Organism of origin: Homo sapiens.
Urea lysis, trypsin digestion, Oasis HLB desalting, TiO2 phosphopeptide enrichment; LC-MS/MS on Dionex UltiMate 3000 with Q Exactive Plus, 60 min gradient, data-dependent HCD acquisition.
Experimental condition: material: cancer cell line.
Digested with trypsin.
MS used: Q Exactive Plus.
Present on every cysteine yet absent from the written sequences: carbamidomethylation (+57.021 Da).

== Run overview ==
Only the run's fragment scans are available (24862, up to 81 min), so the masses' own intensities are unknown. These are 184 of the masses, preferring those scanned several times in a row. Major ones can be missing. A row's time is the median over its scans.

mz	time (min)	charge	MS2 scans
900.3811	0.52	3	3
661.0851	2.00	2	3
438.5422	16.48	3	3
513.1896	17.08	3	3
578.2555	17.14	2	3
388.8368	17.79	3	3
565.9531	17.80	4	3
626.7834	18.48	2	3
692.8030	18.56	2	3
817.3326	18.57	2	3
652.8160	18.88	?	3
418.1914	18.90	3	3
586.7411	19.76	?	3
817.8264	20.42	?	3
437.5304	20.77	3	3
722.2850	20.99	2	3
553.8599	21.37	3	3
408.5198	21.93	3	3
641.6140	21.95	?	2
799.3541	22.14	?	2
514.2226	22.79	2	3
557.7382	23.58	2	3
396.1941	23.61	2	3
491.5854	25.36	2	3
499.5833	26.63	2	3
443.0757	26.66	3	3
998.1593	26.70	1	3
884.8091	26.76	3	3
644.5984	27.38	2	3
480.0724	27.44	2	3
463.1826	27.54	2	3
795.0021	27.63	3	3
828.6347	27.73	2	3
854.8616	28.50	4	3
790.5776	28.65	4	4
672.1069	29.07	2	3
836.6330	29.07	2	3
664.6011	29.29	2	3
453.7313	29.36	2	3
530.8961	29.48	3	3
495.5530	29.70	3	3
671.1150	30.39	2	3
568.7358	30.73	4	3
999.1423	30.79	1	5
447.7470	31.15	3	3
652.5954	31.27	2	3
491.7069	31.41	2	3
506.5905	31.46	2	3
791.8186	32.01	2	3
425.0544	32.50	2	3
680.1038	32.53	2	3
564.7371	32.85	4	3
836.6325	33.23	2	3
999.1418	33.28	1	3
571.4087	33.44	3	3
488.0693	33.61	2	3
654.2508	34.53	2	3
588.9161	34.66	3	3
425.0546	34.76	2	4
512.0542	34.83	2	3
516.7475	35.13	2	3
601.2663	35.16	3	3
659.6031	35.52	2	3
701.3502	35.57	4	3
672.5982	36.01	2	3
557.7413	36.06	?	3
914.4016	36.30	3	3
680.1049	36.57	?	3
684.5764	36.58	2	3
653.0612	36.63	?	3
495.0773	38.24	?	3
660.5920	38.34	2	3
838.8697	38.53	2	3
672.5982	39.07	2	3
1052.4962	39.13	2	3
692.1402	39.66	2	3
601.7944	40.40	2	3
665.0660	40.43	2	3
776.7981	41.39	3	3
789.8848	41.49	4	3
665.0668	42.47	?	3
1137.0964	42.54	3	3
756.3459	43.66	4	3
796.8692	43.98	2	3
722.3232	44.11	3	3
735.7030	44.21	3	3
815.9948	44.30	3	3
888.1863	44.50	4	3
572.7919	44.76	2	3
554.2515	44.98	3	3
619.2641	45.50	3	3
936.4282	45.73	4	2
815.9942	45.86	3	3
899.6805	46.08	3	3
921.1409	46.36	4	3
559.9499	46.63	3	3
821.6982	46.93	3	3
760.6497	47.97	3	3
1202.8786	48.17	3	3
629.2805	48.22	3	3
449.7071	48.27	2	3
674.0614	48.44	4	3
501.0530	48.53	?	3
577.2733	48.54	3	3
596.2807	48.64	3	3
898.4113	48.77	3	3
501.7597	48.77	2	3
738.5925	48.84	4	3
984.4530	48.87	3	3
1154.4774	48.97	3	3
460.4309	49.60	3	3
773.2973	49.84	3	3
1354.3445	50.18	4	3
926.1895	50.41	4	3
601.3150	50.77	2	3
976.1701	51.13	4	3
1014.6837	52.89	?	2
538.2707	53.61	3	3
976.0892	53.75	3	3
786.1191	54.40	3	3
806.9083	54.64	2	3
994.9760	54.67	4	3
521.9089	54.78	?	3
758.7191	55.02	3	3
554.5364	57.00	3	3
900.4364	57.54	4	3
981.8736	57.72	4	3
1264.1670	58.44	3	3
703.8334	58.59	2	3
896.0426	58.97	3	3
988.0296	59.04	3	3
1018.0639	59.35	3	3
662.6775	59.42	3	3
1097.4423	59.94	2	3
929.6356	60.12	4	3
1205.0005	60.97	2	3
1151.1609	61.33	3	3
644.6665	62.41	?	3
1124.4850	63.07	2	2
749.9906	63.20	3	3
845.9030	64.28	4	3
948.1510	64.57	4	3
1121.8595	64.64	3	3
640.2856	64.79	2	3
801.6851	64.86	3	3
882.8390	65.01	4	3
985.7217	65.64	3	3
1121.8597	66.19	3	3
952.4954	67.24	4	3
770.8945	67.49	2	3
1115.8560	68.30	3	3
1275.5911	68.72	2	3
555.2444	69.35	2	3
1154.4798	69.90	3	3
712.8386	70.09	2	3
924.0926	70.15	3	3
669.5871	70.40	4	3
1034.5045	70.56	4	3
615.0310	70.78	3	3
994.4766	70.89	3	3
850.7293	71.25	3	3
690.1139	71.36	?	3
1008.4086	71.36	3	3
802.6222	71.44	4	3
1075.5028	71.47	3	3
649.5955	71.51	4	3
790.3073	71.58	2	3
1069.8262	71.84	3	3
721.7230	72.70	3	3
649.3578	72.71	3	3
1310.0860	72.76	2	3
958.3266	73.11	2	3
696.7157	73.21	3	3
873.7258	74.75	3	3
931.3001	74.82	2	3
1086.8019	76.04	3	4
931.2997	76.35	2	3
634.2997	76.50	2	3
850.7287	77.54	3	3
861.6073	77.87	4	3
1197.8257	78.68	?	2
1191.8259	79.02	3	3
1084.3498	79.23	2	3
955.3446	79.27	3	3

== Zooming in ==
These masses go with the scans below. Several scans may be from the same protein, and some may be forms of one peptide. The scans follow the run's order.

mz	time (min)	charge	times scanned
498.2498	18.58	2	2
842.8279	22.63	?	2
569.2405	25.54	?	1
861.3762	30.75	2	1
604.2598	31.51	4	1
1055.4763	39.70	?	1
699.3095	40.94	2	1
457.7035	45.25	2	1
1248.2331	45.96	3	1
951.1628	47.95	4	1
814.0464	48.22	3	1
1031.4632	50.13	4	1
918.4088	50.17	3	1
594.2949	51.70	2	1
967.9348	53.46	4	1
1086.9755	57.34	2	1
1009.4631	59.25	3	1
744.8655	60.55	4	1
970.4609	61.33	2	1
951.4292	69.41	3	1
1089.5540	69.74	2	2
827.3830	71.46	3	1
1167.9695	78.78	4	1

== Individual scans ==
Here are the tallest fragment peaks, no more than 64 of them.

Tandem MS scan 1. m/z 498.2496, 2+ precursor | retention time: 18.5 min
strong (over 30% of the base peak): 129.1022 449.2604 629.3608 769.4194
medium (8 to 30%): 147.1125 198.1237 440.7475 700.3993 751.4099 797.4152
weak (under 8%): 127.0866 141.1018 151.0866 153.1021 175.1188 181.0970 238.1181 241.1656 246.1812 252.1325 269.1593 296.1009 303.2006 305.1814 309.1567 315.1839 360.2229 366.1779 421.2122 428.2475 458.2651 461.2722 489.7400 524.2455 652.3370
Proposed peptide: KS[+79.9663]APATGGVK (prob. 99%)
Marked peaks: y1-H2O (129.10) | y1 (147.11) | b2-H3PO4 (198.12) | y2 (246.18) | b3-H3PO4 (269.16) | b2 (296.10) | y3 (303.20) | y7(2+) (315.18) | y4 (360.22) | precursor-H3PO4(2+) (449.26) | y5 (461.27) | precursor-NH3(2+) (489.74) | y7 (629.36) | b8-H3PO4 (652.34) | y8 (700.40) | b9-H3PO4 (751.41) | y9-H3PO4 (769.42)

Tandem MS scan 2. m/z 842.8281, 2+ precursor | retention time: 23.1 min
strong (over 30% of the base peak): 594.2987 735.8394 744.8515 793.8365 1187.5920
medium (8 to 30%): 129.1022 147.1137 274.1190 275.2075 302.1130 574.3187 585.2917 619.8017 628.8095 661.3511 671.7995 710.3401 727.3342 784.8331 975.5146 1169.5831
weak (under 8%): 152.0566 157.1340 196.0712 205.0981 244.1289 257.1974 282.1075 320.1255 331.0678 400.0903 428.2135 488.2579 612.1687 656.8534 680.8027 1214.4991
Proposed peptide: S[+79.9663]YS[+79.9663]PDGKESPSDKK (prob. 90%); else SY[+79.9663]S[+79.9663]PDGKESPSDKK (prob. 10%)
Same sequence; the site is what is uncertain.
Marked peaks for the leading candidate: y1-H2O (129.10) | y1 (147.11) | internal DK (244.13) | y2-H2O (257.20) | y2 (275.21) | b2 (331.07) | b3-H3PO4 (400.09) | internal PSDK (428.21) | y9(2+) (488.26) | y5 (574.32) | y11-H2O(2+) (585.29) | y11(2+) (594.30) | b5-H3PO4 (612.17) | y12-H3PO4(2+) (628.81) | y6 (661.35) | y13-H3PO4(2+) (710.34) | precursor-H3PO4(2+) (793.84) | y9 (975.51) | y11-H2O (1169.58) | y11 (1187.59)

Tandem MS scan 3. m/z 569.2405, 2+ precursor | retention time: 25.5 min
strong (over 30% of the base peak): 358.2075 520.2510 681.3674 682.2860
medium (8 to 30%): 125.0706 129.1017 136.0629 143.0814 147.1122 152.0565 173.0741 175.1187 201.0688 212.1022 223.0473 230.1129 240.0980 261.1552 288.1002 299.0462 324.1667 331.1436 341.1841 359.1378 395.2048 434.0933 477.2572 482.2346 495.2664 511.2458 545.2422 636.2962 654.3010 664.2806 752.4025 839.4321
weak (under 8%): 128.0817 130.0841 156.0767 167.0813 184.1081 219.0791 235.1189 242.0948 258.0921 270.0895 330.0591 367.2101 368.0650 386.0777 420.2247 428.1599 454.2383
Proposed peptide: S[+79.9663]MSASVHPNK (prob. 99%)
Marked peaks: y1-H2O (129.10) | y1-NH3 (130.08) | y1 (147.11) | internal PN-CO (184.11) | b2-H3PO4 (201.07) | internal PN (212.10) | internal MS (219.08) | internal HP (235.12) | y2 (261.16) | b3-H3PO4 (288.10) | b2 (299.05) | internal SVH (324.17) | y6(2+) (341.18) | y3 (358.21) | b4-H3PO4 (359.14) | b3-H2O (368.07) | b3 (386.08) | internal ASVH (395.20) | y8(2+) (420.22) | y4-H2O (477.26) | y4 (495.27) | precursor-H3PO4(2+) (520.25) | b6-H3PO4 (545.24) | y6 (681.37) | y7 (752.40) | y8 (839.43)

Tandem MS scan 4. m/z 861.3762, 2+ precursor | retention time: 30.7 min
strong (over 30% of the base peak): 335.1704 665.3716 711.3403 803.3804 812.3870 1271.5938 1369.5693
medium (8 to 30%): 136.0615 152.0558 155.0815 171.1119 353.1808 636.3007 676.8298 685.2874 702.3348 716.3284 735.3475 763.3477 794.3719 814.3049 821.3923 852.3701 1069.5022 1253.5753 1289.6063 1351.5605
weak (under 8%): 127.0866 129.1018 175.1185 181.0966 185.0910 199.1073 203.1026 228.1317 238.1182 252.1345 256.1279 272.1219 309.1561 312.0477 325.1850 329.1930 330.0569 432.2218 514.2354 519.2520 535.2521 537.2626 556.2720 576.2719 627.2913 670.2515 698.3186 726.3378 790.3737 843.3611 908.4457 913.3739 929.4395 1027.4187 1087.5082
Proposed peptide: PGPTPSGTNVGSSGRS[+79.9663]PS (prob. 98%)
Marked peaks: a2 (127.09) | b2 (155.08) | internal PT-CO (171.11) | internal PT-H2O (181.10) | y2-H2O (185.09) | internal PT (199.11) | y2 (203.10) | internal GPT-H2O (238.12) | b3 (252.13) | internal GPT (256.13) | y3-H3PO4 (272.12) | a4 (325.19) | b4-H2O (335.17) | b4 (353.18) | b5-H2O (432.22) | b6-H2O (519.25) | b6 (537.26) | internal PSGTNV (556.27) | b7-H2O (576.27) | y14-H3PO4(2+) (636.30) | y6 (670.25) | b15(2+) (676.83) | y14(2+) (685.29) | b16-H3PO4(2+) (711.34) | y8-H3PO4 (716.33) | y16-H3PO4(2+) (735.35) | precursor-H3PO4(2+) (812.39) | y8 (814.30) | precursor-H2O(2+) (852.37) | b10 (908.45) | y9 (913.37) | y10-H3PO4 (929.44) | y10 (1027.42) | y12-H3PO4 (1087.51) | y14-H3PO4 (1271.59) | y14-H2O (1351.56) | y14 (1369.57)

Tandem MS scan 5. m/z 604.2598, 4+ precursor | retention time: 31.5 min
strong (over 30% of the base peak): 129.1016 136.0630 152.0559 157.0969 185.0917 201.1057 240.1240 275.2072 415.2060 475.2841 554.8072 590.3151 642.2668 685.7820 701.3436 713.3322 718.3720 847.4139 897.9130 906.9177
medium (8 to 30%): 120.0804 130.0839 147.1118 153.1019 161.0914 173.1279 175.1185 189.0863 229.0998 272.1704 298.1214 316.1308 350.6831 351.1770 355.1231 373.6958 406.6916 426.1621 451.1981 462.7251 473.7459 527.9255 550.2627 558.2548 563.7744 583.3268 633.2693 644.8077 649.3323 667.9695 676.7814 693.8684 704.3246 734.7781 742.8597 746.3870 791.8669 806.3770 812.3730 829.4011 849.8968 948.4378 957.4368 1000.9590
Proposed peptide: SPMSTNSSVHTGS[+79.9663]DVEQDAEKK (prob. 60%); else SPMSTNSSVHT[+79.9663]GSDVEQDAEKK (prob. 40%)
Same sequence; the site is what is uncertain.
Marked peaks for the leading candidate: y1-H2O (129.10) | y1-NH3 (130.08) | y1 (147.11) | a2 (157.10) | internal ST-CO (161.09) | b2 (185.09) | internal ST (189.09) | internal PM-CO (201.11) | internal PM (229.10) | y2 (275.21) | b3-H2O (298.12) | b3 (316.13) | y6-H2O(2+) (350.68) | y6-NH3(2+) (351.18) | y7-H2O(2+) (415.21) | y8(2+) (473.75) | y4 (475.28) | y5 (590.32) | y12-H3PO4(2+) (644.81) | b14-H3PO4(2+) (685.78) | y6-NH3 (701.34) | y13-H3PO4(2+) (713.33) | y6 (718.37) | b14(2+) (734.78) | y15-H3PO4(2+) (806.38) | y7-H2O (829.40) | y7 (847.41) | y16-H3PO4(2+) (849.90) | y17-H3PO4(2+) (906.92) | y18-H3PO4(2+) (957.44) | y19-H3PO4(2+) (1000.96)

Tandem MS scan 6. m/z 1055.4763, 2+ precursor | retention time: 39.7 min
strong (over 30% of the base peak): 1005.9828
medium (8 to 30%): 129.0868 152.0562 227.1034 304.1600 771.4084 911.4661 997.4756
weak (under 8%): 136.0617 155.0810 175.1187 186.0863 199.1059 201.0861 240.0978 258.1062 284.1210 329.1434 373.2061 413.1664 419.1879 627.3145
Proposed peptide: GPTSTSIDNIDGT[+79.9663]PVRDER (prob. 90%)
Marked peaks: b2 (155.08) | y1 (175.12) | y2 (304.16) | y3 (419.19) | y11-H3PO4(2+) (627.31) | y6 (771.41) | y8-H3PO4 (911.47)

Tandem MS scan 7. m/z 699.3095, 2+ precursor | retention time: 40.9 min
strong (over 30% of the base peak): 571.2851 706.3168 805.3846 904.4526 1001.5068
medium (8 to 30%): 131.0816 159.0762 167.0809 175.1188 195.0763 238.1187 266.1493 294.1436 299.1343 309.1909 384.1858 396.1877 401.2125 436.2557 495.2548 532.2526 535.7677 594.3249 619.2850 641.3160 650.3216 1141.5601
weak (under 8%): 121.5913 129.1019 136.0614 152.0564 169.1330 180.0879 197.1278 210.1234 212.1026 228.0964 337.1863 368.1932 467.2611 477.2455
Proposed peptide: SAAS[+79.9663]PVVSSMPER (prob. 99%)
Marked peaks: a2 (131.08) | b2 (159.08) | internal PV-CO (169.13) | y1 (175.12) | internal PV (197.13) | b3-H2O (212.10) | b4-H3PO4 (299.13) | y3-NH3 (384.19) | b5-H3PO4 (396.19) | y3 (401.21) | b6-H3PO4 (495.25) | y4 (532.25) | y10-H3PO4(2+) (535.77) | y11-H3PO4(2+) (571.29) | b7-H3PO4 (594.32) | y5 (619.29) | precursor-H3PO4(2+) (650.32) | y6 (706.32) | y7 (805.38) | y8 (904.45) | y9 (1001.51) | y11-H3PO4 (1141.56)

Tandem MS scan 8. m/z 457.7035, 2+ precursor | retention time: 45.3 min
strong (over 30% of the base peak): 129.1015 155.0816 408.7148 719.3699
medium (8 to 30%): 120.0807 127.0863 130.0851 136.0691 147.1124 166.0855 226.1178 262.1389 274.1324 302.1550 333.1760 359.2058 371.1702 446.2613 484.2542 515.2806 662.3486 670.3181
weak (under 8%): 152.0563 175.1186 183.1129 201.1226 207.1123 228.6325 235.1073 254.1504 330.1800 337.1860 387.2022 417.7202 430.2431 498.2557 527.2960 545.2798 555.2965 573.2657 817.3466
Proposed peptide: PGFS[+79.9663]IADK (prob. 99%)
Marked peaks: Imm-F (120.08) | a2 (127.09) | y1-H2O (129.10) | y1-NH3 (130.09) | y1 (147.11) | b2 (155.08) | y2 (262.14) | y3 (333.18) | b4-H3PO4 (371.17) | precursor-H3PO4(2+) (408.71) | y4 (446.26) | b5-H3PO4 (484.25) | y5-H3PO4 (515.28) | b6-H3PO4 (555.30) | y6-H3PO4 (662.35) | b7-H3PO4 (670.32) | y7-H3PO4 (719.37) | y7 (817.35)

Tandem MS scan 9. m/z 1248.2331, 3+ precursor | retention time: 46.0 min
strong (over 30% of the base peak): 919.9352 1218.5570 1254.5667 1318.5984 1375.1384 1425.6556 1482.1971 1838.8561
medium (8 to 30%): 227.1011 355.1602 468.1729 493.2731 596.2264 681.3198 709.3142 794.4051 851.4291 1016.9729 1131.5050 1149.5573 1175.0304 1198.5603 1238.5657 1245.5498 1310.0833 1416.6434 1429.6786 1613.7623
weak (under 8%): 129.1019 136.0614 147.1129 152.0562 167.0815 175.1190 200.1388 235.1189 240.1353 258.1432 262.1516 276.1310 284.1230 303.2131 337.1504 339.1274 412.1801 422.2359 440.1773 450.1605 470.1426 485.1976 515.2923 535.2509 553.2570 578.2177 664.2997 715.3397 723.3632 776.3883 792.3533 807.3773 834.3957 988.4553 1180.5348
Proposed peptide: LSS[+79.9663]GPEQITLEASSTEGHPGAPSPQHTDQTEAFQK (prob. 45%); else LS[+79.9663]SGPEQITLEASSTEGHPGAPSPQHTDQTEAFQK (prob. 40%)
Same sequence; the site is what is uncertain.
Marked peaks for the leading candidate: y1-H2O (129.10) | y1 (147.11) | y2-NH3 (258.14) | internal GPE (284.12) | internal PEQ-H2O (337.15) | internal PEQ (355.16) | internal GPEQ (412.18) | y3 (422.24) | y4 (493.27) | b6-H3PO4 (553.26) | b7-H3PO4 (681.32) | y12(2+) (715.34) | y6 (723.36) | b8-H3PO4 (794.41) | y14(2+) (807.38) | y7-NH3 (834.40) | y7 (851.43) | y17(2+) (919.94) | y18(2+) (988.46) | y19(2+) (1016.97) | y24-H2O(2+) (1245.55) | y24(2+) (1254.57) | y25-H2O(2+) (1310.08) | y12 (1429.68) | y14 (1613.76) | y17 (1838.86)

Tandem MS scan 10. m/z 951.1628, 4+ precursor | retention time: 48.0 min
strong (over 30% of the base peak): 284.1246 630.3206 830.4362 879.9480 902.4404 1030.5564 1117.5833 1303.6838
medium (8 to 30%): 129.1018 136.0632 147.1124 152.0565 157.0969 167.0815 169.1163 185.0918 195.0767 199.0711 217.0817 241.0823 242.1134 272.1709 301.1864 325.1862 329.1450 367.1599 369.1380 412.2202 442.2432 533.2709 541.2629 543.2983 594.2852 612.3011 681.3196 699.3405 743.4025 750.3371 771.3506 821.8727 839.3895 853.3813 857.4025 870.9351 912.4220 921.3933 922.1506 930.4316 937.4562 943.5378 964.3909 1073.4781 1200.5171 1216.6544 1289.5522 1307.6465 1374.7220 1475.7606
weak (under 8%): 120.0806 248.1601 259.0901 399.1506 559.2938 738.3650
Proposed peptide: SPVQEASSATDTDTNS[+79.9663]QEDPADTASVSSLSLSTGHTK (prob. 70%); else SPVQEASSATDTDT[+79.9663]NSQEDPADTASVSSLSLSTGHTK (prob. 20%); else SPVQEASSATDT[+79.9663]DTNSQEDPADTASVSSLSLSTGHTK (prob. 5%)
Same sequence; the site is what is uncertain.
Marked peaks for the leading candidate: y1-H2O (129.10) | y1 (147.11) | a2 (157.10) | b2-H2O (167.08) | b2 (185.09) | internal TD-H2O (199.07) | internal TD (217.08) | y2 (248.16) | internal DPA (284.12) | internal PVQ (325.19) | internal QEA (329.15) | internal DPAD (399.15) | b4 (412.22) | y4 (442.24) | b5 (541.26) | y5 (543.30) | y11(2+) (559.29) | b6-H2O (594.29) | b6 (612.30) | y6 (630.32) | b7-H2O (681.32) | b7 (699.34) | y7 (743.40) | y8 (830.44) | b9-H2O (839.39) | b9 (857.40) | y18-H2O(2+) (870.94) | y18(2+) (879.95) | y19(2+) (937.46) | y10 (1030.56) | b11 (1073.48) | y11 (1117.58) | y12 (1216.65) | b13 (1289.55) | y13 (1303.68) | y14 (1374.72) | y15 (1475.76)

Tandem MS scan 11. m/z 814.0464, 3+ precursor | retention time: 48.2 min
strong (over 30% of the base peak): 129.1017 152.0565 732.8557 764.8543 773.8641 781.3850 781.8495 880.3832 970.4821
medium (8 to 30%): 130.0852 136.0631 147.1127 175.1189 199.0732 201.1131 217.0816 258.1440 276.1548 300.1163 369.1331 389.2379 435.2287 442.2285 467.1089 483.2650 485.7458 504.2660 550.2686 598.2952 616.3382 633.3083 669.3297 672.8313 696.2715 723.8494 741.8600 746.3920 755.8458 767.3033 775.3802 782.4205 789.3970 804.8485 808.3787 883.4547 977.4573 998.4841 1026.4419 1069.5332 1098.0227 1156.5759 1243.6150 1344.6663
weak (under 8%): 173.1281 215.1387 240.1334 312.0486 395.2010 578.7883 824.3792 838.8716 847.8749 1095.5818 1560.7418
Proposed peptide: SLRGS[+79.9663]DALSETSSVSHIEDLEK (prob. 70%); else S[+79.9663]LRGSDALSETSSVSHIEDLEK (prob. 30%)
Same sequence; the site is what is uncertain.
Marked peaks for the leading candidate: y1-H2O (129.10) | y1-NH3 (130.09) | y1 (147.11) | a2 (173.13) | internal SE (217.08) | y2-H2O (258.14) | y2 (276.15) | y3 (389.24) | b9-H3PO4(2+) (435.23) | y7(2+) (442.23) | b5-H3PO4 (483.27) | y8(2+) (485.75) | y4 (504.27) | b11-H3PO4(2+) (550.27) | y10(2+) (578.79) | b6-H3PO4 (598.30) | y5 (633.31) | b7-H3PO4 (669.33) | y12(2+) (672.83) | b6 (696.27) | y6 (746.39) | b7 (767.30) | precursor-H3PO4(3+) (781.39) | b8-H3PO4 (782.42) | precursor-NH3(3+) (808.38) | b16-H2O(2+) (838.87) | b16(2+) (847.87) | b8 (880.38) | y7 (883.45) | y8 (970.48) | b19-H3PO4(2+) (977.46) | b10-H3PO4 (998.48) | b19(2+) (1026.44) | y9 (1069.53) | y10 (1156.58) | y11 (1243.62) | y12 (1344.67) | y14 (1560.74)

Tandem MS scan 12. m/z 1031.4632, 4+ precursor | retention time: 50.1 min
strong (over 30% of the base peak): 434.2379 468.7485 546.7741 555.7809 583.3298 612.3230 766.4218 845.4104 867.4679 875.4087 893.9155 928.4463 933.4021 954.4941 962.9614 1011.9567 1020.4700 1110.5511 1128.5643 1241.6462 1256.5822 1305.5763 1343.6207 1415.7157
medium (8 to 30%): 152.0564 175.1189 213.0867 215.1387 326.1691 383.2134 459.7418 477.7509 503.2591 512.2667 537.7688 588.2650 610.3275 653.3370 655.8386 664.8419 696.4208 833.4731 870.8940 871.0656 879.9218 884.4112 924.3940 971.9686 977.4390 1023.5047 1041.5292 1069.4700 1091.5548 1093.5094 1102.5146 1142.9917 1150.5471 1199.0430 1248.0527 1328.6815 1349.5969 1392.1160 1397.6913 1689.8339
Proposed peptide: RPPSQSLTSSSLSSPDIFDS[+79.9663]PS[+79.9663]PEEDKEEHISLAHR (prob. 98%)
Marked peaks: y1 (175.12) | internal PD (213.09) | internal LT (215.14) | internal PDI (326.17) | y3 (383.21) | b8(2+) (434.24) | b9-H2O(2+) (468.75) | b9(2+) (477.75) | b10-H2O(2+) (512.27) | y9-NH3(2+) (537.77) | b11-H2O(2+) (555.78) | y5 (583.33) | internal PDIFD (588.27) | y10(2+) (610.33) | b12-H2O(2+) (612.32) | b6 (653.34) | b13-H2O(2+) (655.84) | b13(2+) (664.84) | y6 (696.42) | b7 (766.42) | y7 (833.47) | y14(2+) (845.41) | b8 (867.47) | y15-H3PO4(2+) (879.92) | y16-H3PO4(2+) (928.45) | b9 (954.49) | y16(2+) (977.44) | y17-H3PO4(2+) (1011.96) | b10 (1041.53) | y18-H3PO4(2+) (1069.47) | y9 (1091.55) | b11-H2O (1110.55) | b11 (1128.56) | y19-H3PO4(2+) (1142.99) | b12 (1241.65) | y22-H3PO4(2+) (1305.58) | b13 (1328.68) | b14-H2O (1397.69) | b14 (1415.72) | y14 (1689.83)

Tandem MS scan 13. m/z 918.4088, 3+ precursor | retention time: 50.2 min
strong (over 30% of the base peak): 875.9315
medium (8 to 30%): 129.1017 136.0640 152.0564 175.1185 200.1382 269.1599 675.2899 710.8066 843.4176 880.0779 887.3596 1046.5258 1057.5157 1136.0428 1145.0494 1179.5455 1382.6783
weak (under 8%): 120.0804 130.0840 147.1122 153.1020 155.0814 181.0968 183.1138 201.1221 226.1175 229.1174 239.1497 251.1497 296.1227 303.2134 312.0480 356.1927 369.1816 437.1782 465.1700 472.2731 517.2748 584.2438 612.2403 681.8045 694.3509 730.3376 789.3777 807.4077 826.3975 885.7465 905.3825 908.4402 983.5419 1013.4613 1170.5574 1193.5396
Proposed peptide: KAS[+79.9663]PEAAST[+79.9663]PRDPIDVDLPEEAER (prob. 75%); else KAS[+79.9663]PEAAS[+79.9663]TPRDPIDVDLPEEAER (prob. 10%)
Same sequence; the site is what is uncertain.
Marked peaks for the leading candidate: y1 (175.12) | b2-NH3 (183.11) | b2 (200.14) | internal ID-CO (201.12) | internal ID (229.12) | b3-H3PO4 (269.16) | internal PRDPID (694.35) | y6 (730.34) | y7-NH3 (826.40) | y7 (843.42) | y15(2+) (875.93) | precursor-H3PO4(3+) (885.75) | b9-H3PO4 (905.38) | y9 (1057.52) | y21-H3PO4(2+) (1145.05) | y12 (1382.68)

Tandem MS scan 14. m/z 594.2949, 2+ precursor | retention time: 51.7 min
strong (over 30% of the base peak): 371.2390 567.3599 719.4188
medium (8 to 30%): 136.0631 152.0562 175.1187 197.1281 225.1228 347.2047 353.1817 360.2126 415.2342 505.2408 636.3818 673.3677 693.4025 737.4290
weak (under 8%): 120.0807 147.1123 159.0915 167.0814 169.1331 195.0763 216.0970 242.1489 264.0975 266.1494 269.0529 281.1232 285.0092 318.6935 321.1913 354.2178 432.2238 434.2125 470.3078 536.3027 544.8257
Proposed peptide: [-17.0265]-QIQTS[+79.9663]PVPVR (prob. 99%)
Marked peaks: y1 (175.12) | a2 (197.13) | b2 (225.12) | internal IQ (242.15) | internal TS[+79.9663] (269.05) | y6-H3PO4(2+) (318.69) | b3 (353.18) | y3 (371.24) | y4 (470.31) | y5 (567.36) | y6-H3PO4 (636.38) | y7-H3PO4 (737.43)

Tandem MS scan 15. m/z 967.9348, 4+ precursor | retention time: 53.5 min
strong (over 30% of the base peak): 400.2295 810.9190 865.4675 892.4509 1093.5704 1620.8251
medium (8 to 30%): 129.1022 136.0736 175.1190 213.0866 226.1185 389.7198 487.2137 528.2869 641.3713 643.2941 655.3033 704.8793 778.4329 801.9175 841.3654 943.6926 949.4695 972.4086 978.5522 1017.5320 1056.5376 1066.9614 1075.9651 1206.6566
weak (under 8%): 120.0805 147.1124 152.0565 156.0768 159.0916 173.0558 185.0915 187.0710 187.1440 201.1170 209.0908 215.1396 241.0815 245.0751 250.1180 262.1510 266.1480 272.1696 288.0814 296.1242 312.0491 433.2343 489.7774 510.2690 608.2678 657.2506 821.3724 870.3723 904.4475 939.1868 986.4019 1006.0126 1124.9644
Proposed peptide: KDQDS[+79.9663]VGEMKDEGEETLNYPDTTIDLSHLQPQR (prob. 99%)
Marked peaks: Imm-Y (136.07) | y1 (175.12) | internal PD-CO (185.09) | internal GE (187.07) | internal TL-CO (187.14) | internal PD (213.09) | internal TL (215.14) | b2-H2O (226.12) | internal DE (245.08) | y6(2+) (389.72) | y3 (400.23) | y7(2+) (433.23) | b4 (487.21) | y8(2+) (489.78) | y4 (528.29) | b11-H3PO4(2+) (608.27) | y5 (641.37) | internal PDTTID (643.29) | b6-H3PO4 (655.30) | b11(2+) (657.25) | y12(2+) (704.88) | y6 (778.43) | y14-H2O(2+) (801.92) | y14(2+) (810.92) | b8-H3PO4 (841.37) | y7 (865.47) | y15(2+) (892.45) | y16(2+) (949.47) | b9-H3PO4 (972.41) | y8 (978.55) | b17(2+) (986.40) | y17(2+) (1006.01) | y18(2+) (1056.54) | b19-H3PO4(2+) (1075.97) | y9 (1093.57) | y10 (1206.66) | y14 (1620.83)

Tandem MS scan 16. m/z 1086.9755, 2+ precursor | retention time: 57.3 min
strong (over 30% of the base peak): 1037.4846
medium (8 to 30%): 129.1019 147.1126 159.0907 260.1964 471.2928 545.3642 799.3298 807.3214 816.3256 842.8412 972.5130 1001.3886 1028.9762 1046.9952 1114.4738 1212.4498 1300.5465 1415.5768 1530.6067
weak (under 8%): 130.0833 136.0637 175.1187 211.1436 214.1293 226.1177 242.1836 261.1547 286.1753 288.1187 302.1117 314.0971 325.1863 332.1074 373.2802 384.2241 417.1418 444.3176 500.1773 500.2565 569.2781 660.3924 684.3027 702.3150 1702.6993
Proposed peptide: RGTGQS[+79.9663]DDSDIWDDTALIK (prob. 80%); else RGTGQSDDS[+79.9663]DIWDDTALIK (prob. 20%)
Same sequence; the site is what is uncertain.
Marked peaks for the leading candidate: y1-H2O (129.10) | y1 (147.11) | Imm-W (159.09) | b2 (214.13) | y2-H2O (242.18) | y2 (260.20) | internal TAL (286.18) | internal DTA (288.12) | internal WD (302.11) | internal DDT-H2O (314.10) | internal DDT (332.11) | y3 (373.28) | internal WDD (417.14) | y4 (444.32) | b5 (500.26) | y5 (545.36) | b6-H3PO4 (569.28) | y6 (660.39) | b7-H3PO4 (684.30) | b8-H3PO4 (799.33) | b15-H3PO4(2+) (816.33) | b10-H3PO4 (1001.39) | b11-H3PO4 (1114.47) | b11 (1212.45) | b12-H3PO4 (1300.55) | b13-H3PO4 (1415.58) | b14-H3PO4 (1530.61) | b16-H3PO4 (1702.70)

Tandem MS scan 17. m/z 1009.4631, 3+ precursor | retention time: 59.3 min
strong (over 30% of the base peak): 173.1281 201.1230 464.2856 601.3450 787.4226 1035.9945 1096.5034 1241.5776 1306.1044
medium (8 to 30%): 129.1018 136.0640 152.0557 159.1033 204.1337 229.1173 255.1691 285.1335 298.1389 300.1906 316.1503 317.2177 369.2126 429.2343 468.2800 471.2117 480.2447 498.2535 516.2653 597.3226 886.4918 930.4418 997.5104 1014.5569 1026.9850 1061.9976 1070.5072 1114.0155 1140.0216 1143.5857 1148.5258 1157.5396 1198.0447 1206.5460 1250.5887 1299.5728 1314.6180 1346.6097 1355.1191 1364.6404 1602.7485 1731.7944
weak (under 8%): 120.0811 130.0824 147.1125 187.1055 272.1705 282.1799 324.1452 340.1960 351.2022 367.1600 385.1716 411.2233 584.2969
Proposed peptide: SLVESVSSS[+79.9663]PNKESNEEEQVWHFLGK (prob. 95%)
Marked peaks: Imm-F (120.08) | y1-H2O (129.10) | y1 (147.11) | a2 (173.13) | y2-NH3 (187.11) | b2 (201.12) | y2 (204.13) | internal VE (229.12) | b3-H2O (282.18) | internal HF (285.13) | internal VES-H2O (298.14) | b3 (300.19) | internal VES (316.15) | y3 (317.22) | internal WH (324.15) | internal PNK (340.20) | b4-H2O (411.22) | b4 (429.23) | y4 (464.29) | internal WHF (471.21) | b5-H2O (498.25) | b5 (516.27) | internal WHFL (584.30) | b6-H2O (597.32) | y5 (601.35) | y6 (787.42) | y7 (886.49) | y15(2+) (930.44) | y8 (1014.56) | y17-H2O(2+) (1026.99) | y17(2+) (1035.99) | y18-H3PO4(2+) (1070.51) | y19-H3PO4(2+) (1114.02) | y9 (1143.59) | y20-H3PO4(2+) (1157.54) | y22-H3PO4(2+) (1250.59) | y22(2+) (1299.57) | y24-H3PO4(2+) (1364.64) | y13 (1602.75) | y14 (1731.79)

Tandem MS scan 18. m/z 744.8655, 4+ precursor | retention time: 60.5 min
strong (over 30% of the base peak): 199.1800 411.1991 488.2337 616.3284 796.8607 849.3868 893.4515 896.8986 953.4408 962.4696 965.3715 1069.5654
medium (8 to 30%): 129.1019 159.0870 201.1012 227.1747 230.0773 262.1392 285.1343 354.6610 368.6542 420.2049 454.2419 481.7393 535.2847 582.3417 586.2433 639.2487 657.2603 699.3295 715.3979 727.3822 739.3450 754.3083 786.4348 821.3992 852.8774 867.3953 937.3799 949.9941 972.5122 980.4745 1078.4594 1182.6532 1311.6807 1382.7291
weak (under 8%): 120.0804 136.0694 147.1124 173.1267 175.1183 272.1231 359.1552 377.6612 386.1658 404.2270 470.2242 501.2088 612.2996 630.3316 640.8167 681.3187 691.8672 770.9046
Proposed peptide: FHDTSS[+79.9663]PLLISGTSAAELPWAVKPEDK (prob. 75%); else FHDTS[+79.9663]SPLLISGTSAAELPWAVKPEDK (prob. 25%)
Same sequence; the site is what is uncertain.
Marked peaks for the leading candidate: Imm-F (120.08) | y1-H2O (129.10) | y1 (147.11) | internal LL-CO (199.18) | internal LL (227.17) | y2 (262.14) | internal AAE (272.12) | b2 (285.13) | internal SAAE (359.16) | b7-H3PO4(2+) (377.66) | internal PWAV (454.24) | y4-H2O (470.22) | y4 (488.23) | b4 (501.21) | y9(2+) (535.28) | internal PWAVK (582.34) | y5 (616.33) | b6-H3PO4 (657.26) | y12(2+) (691.87) | y6 (715.40) | y13(2+) (727.38) | b7-H3PO4 (754.31) | y14(2+) (770.90) | y7 (786.43) | b8-H3PO4 (867.40) | y17(2+) (893.45) | a8 (937.38) | y18(2+) (949.99) | b8 (965.37) | y8 (972.51) | b9-H3PO4 (980.47) | y9 (1069.57) | b9 (1078.46) | y10 (1182.65) | y11 (1311.68) | y12 (1382.73)

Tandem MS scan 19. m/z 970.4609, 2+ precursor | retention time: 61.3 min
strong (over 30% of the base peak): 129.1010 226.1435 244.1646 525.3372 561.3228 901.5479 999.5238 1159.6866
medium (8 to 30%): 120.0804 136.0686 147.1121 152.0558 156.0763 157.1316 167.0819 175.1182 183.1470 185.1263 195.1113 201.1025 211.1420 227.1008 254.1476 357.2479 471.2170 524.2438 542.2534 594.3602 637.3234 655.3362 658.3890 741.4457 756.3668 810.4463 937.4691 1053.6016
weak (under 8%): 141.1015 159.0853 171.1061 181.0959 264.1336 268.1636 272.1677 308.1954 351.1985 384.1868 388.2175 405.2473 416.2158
Proposed peptide: ALSSGGS[+79.9663]ITSPPLS[+79.9663]PALPK (prob. 45%); else ALSSGGSITS[+79.9663]PPLS[+79.9663]PALPK (prob. 30%); else ALSSGGSIT[+79.9663]SPPLS[+79.9663]PALPK (prob. 10%); else ALS[+79.9663]SGGSITSPPLS[+79.9663]PALPK (prob. 10%)
Same sequence; the site is what is uncertain.
Marked peaks for the leading candidate: y1-H2O (129.10) | y1 (147.11) | a2 (157.13) | internal PL-CO (183.15) | b2 (185.13) | internal PP (195.11) | internal PL (211.14) | y2 (244.16) | b3-H2O (254.15) | internal PPL (308.20) | y3 (357.25) | a5 (388.22) | b5 (416.22) | y5 (525.34) | b7-H3PO4 (542.25) | y6-H3PO4 (594.36) | b8-H3PO4 (655.34) | y9-H3PO4 (901.55) | y9 (999.52)

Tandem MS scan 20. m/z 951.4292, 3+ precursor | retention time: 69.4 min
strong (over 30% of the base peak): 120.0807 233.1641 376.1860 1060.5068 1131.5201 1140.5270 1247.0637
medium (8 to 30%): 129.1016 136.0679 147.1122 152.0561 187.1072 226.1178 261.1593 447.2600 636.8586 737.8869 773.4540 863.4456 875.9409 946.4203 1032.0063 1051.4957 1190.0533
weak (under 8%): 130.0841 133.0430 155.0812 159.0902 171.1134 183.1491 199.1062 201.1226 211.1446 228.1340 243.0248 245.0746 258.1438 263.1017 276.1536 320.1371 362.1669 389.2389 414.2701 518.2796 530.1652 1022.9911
Proposed peptide: LFDVCGS[+79.9663]QDFESDLDRLKEEIEK (prob. 99%)
Marked peaks: Imm-F (120.08) | y1-H2O (129.10) | y1-NH3 (130.08) | Imm-C(cam) (133.04) | y1 (147.11) | a2 (233.16) | y2-H2O (258.14) | b2 (261.16) | internal FD (263.10) | y2 (276.15) | internal FDV (362.17) | b3 (376.19) | y3 (389.24) | y4 (518.28) | y10(2+) (636.86) | y12(2+) (737.89) | y14(2+) (875.94) | y17-H3PO4(2+) (1032.01) | y18-H3PO4(2+) (1060.51) | y19-H3PO4(2+) (1140.53) | y20-H3PO4(2+) (1190.05)

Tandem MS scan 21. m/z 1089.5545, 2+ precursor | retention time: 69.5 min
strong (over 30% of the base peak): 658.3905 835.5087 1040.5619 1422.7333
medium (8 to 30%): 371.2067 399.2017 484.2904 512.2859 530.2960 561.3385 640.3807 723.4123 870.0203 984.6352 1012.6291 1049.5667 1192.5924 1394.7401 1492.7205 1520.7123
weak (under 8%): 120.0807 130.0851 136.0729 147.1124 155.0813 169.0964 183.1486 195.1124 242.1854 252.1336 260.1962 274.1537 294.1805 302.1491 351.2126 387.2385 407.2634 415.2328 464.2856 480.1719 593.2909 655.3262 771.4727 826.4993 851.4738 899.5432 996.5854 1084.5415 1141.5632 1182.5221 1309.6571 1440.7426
Proposed peptide: [-17.0265]-QDDS[+79.9663]PPRPIIGPALPPGFIK (prob. 99%)
Marked peaks: Imm-F (120.08) | y1-NH3 (130.09) | y1 (147.11) | internal GP (155.08) | internal PA (169.10) | internal PP (195.11) | y2-H2O (242.19) | internal PPG (252.13) | y2 (260.20) | internal PGF (302.15) | internal PPR (351.21) | internal PPGF (399.20) | y3 (407.26) | internal PGFI (415.23) | y4 (464.29) | internal PPGFI (512.29) | y5 (561.34) | b13-H3PO4(2+) (655.33) | y6 (658.39) | y7 (771.47) | y16(2+) (835.51) | y17-H3PO4(2+) (870.02) | y10 (996.59) | precursor-H3PO4(2+) (1040.56) | b10-H3PO4 (1084.54) | b11-H3PO4 (1141.56) | b10 (1182.52) | b13-H3PO4 (1309.66) | b14-H3PO4 (1422.73) | a14 (1492.72) | b14 (1520.71)

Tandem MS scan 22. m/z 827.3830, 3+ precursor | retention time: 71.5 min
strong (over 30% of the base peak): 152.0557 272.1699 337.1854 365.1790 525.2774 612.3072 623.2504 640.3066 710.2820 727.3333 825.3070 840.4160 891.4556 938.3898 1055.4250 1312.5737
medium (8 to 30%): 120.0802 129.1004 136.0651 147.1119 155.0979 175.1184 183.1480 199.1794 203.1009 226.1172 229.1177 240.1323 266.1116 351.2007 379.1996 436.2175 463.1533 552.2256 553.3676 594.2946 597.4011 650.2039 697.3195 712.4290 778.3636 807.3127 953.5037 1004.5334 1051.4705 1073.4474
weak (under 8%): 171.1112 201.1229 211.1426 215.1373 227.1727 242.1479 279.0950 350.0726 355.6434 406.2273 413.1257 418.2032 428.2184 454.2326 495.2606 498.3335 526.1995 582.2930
Proposed peptide: EGPLGWSSDGSLGSVLLDSPSS[+79.9663]PR (prob. 80%); else EGPLGWSSDGSLGSVLLDSPS[+79.9663]SPR (prob. 15%)
Same sequence; the site is what is uncertain.
Marked peaks for the leading candidate: internal LG (171.11) | y1 (175.12) | internal PL-CO (183.15) | internal LL-CO (199.18) | internal SL (201.12) | internal PL (211.14) | internal LL (227.17) | internal LD (229.12) | b3-H2O (266.11) | y2 (272.17) | y6(2+) (355.64) | b4-H2O (379.20) | y4-H3PO4 (428.22) | b5-H2O (436.22) | b5 (454.23) | y5-H3PO4 (525.28) | y4 (526.20) | y6-H3PO4 (612.31) | y5 (623.25) | b6 (640.31) | y6 (710.28) | b7 (727.33) | y7 (825.31) | y8-H3PO4 (840.42) | y8 (938.39) | y9-H3PO4 (953.50) | y9 (1051.47) | b11-H2O (1055.43) | b11 (1073.45) | b14-H2O (1312.57)

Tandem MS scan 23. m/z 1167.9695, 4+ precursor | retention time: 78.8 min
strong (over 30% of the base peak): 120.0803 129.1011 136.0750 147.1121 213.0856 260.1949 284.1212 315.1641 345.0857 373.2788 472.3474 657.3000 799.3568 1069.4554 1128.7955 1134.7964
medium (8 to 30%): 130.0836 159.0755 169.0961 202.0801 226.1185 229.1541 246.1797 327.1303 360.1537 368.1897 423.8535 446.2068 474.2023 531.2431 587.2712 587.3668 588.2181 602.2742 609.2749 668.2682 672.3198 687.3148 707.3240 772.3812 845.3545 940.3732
Proposed peptide: SAVDGTAENPFLDNPDAFYYFPDSGFFCEENS[+79.9663]S[+79.9663]DDDVILK selected as M+1 (prob. 65%); else SAVDGTAENPFLDNPDAFYYFPDS[+79.9663]GFFCEENSS[+79.9663]DDDVILK selected as M+1 (prob. 15%)
Same sequence; the site is what is uncertain.
Marked peaks for the leading candidate: Imm-F (120.08) | y1-H2O (129.10) | y1-NH3 (130.08) | Imm-Y (136.08) | y1 (147.11) | b2 (159.08) | internal PD (213.09) | y2 (260.19) | internal PDA (284.12) | internal YY (327.13) | internal FPD (360.15) | y3 (373.28) | y4 (472.35) | internal FYY (474.20) | b6 (531.24) | y5 (587.37) | b7 (602.27) | b9 (845.35) | y15-H3PO4(2+) (940.37)

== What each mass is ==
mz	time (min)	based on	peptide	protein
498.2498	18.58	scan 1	KS[+79.9663]APATGGVK	H3C1 (or a close relative)
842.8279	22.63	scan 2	S[+79.9663]YS[+79.9663]PDGKESPSDKK (site uncertain)	MATR3
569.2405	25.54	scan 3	S[+79.9663]MSASVHPNK	MARK2
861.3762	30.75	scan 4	PGPTPSGTNVGSSGRS[+79.9663]PS	SEC61B
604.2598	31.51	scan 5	SPMSTNSSVHTGS[+79.9663]DVEQDAEKK (site uncertain)	ZMYND8
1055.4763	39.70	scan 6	GPTSTSIDNIDGT[+79.9663]PVRDER	RPRD2
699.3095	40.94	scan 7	SAAS[+79.9663]PVVSSMPER	SON
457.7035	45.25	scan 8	PGFS[+79.9663]IADK	RPL11
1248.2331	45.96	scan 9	LSS[+79.9663]GPEQITLEASSTEGHPGAPSPQHTDQTEAFQK (site uncertain)	PDXDC1
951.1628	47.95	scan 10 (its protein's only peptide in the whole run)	SPVQEASSATDTDTNS[+79.9663]QEDPADTASVSSLSLSTGHTK (site uncertain)	FAM91A1 (rests on one peptide)
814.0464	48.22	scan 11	SLRGS[+79.9663]DALSETSSVSHIEDLEK (site uncertain)	PDXDC1
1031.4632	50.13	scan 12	RPPSQSLTSSSLSSPDIFDS[+79.9663]PS[+79.9663]PEEDKEEHISLAHR	SH3KBP1
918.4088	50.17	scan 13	KAS[+79.9663]PEAAST[+79.9663]PRDPIDVDLPEEAER (site uncertain)	PML
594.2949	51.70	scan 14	[-17.0265]-QIQTS[+79.9663]PVPVR	LATS2
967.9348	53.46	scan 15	KDQDS[+79.9663]VGEMKDEGEETLNYPDTTIDLSHLQPQR	NEMF
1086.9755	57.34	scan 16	RGTGQS[+79.9663]DDSDIWDDTALIK (site uncertain)	SMN1
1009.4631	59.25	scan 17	SLVESVSSS[+79.9663]PNKESNEEEQVWHFLGK	PPA2
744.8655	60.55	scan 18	FHDTSS[+79.9663]PLLISGTSAAELPWAVKPEDK (site uncertain)	EPS15
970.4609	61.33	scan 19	ALSSGGS[+79.9663]ITSPPLS[+79.9663]PALPK (site uncertain)	GIGYF2
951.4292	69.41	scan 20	LFDVCGS[+79.9663]QDFESDLDRLKEEIEK	RAD50
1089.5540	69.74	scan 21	[-17.0265]-QDDS[+79.9663]PPRPIIGPALPPGFIK	GPALPP1
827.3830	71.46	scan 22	EGPLGWSSDGSLGSVLLDSPSS[+79.9663]PR (site uncertain)	LIMD1
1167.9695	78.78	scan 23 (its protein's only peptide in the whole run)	SAVDGTAENPFLDNPDAFYYFPDSGFFCEENS[+79.9663]S[+79.9663]DDDVILK selected as M+1 (uncertain)	PLEK, if the peptide is right (rests on one peptide)

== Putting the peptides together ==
- Scans 9 and 11: 2 peptides of Pyridoxal-dependent decarboxylase domain-containing protein 1 (PDXDC1, Q6P996). These scans cover residues 710-731 and 735-769 of its 788 residues.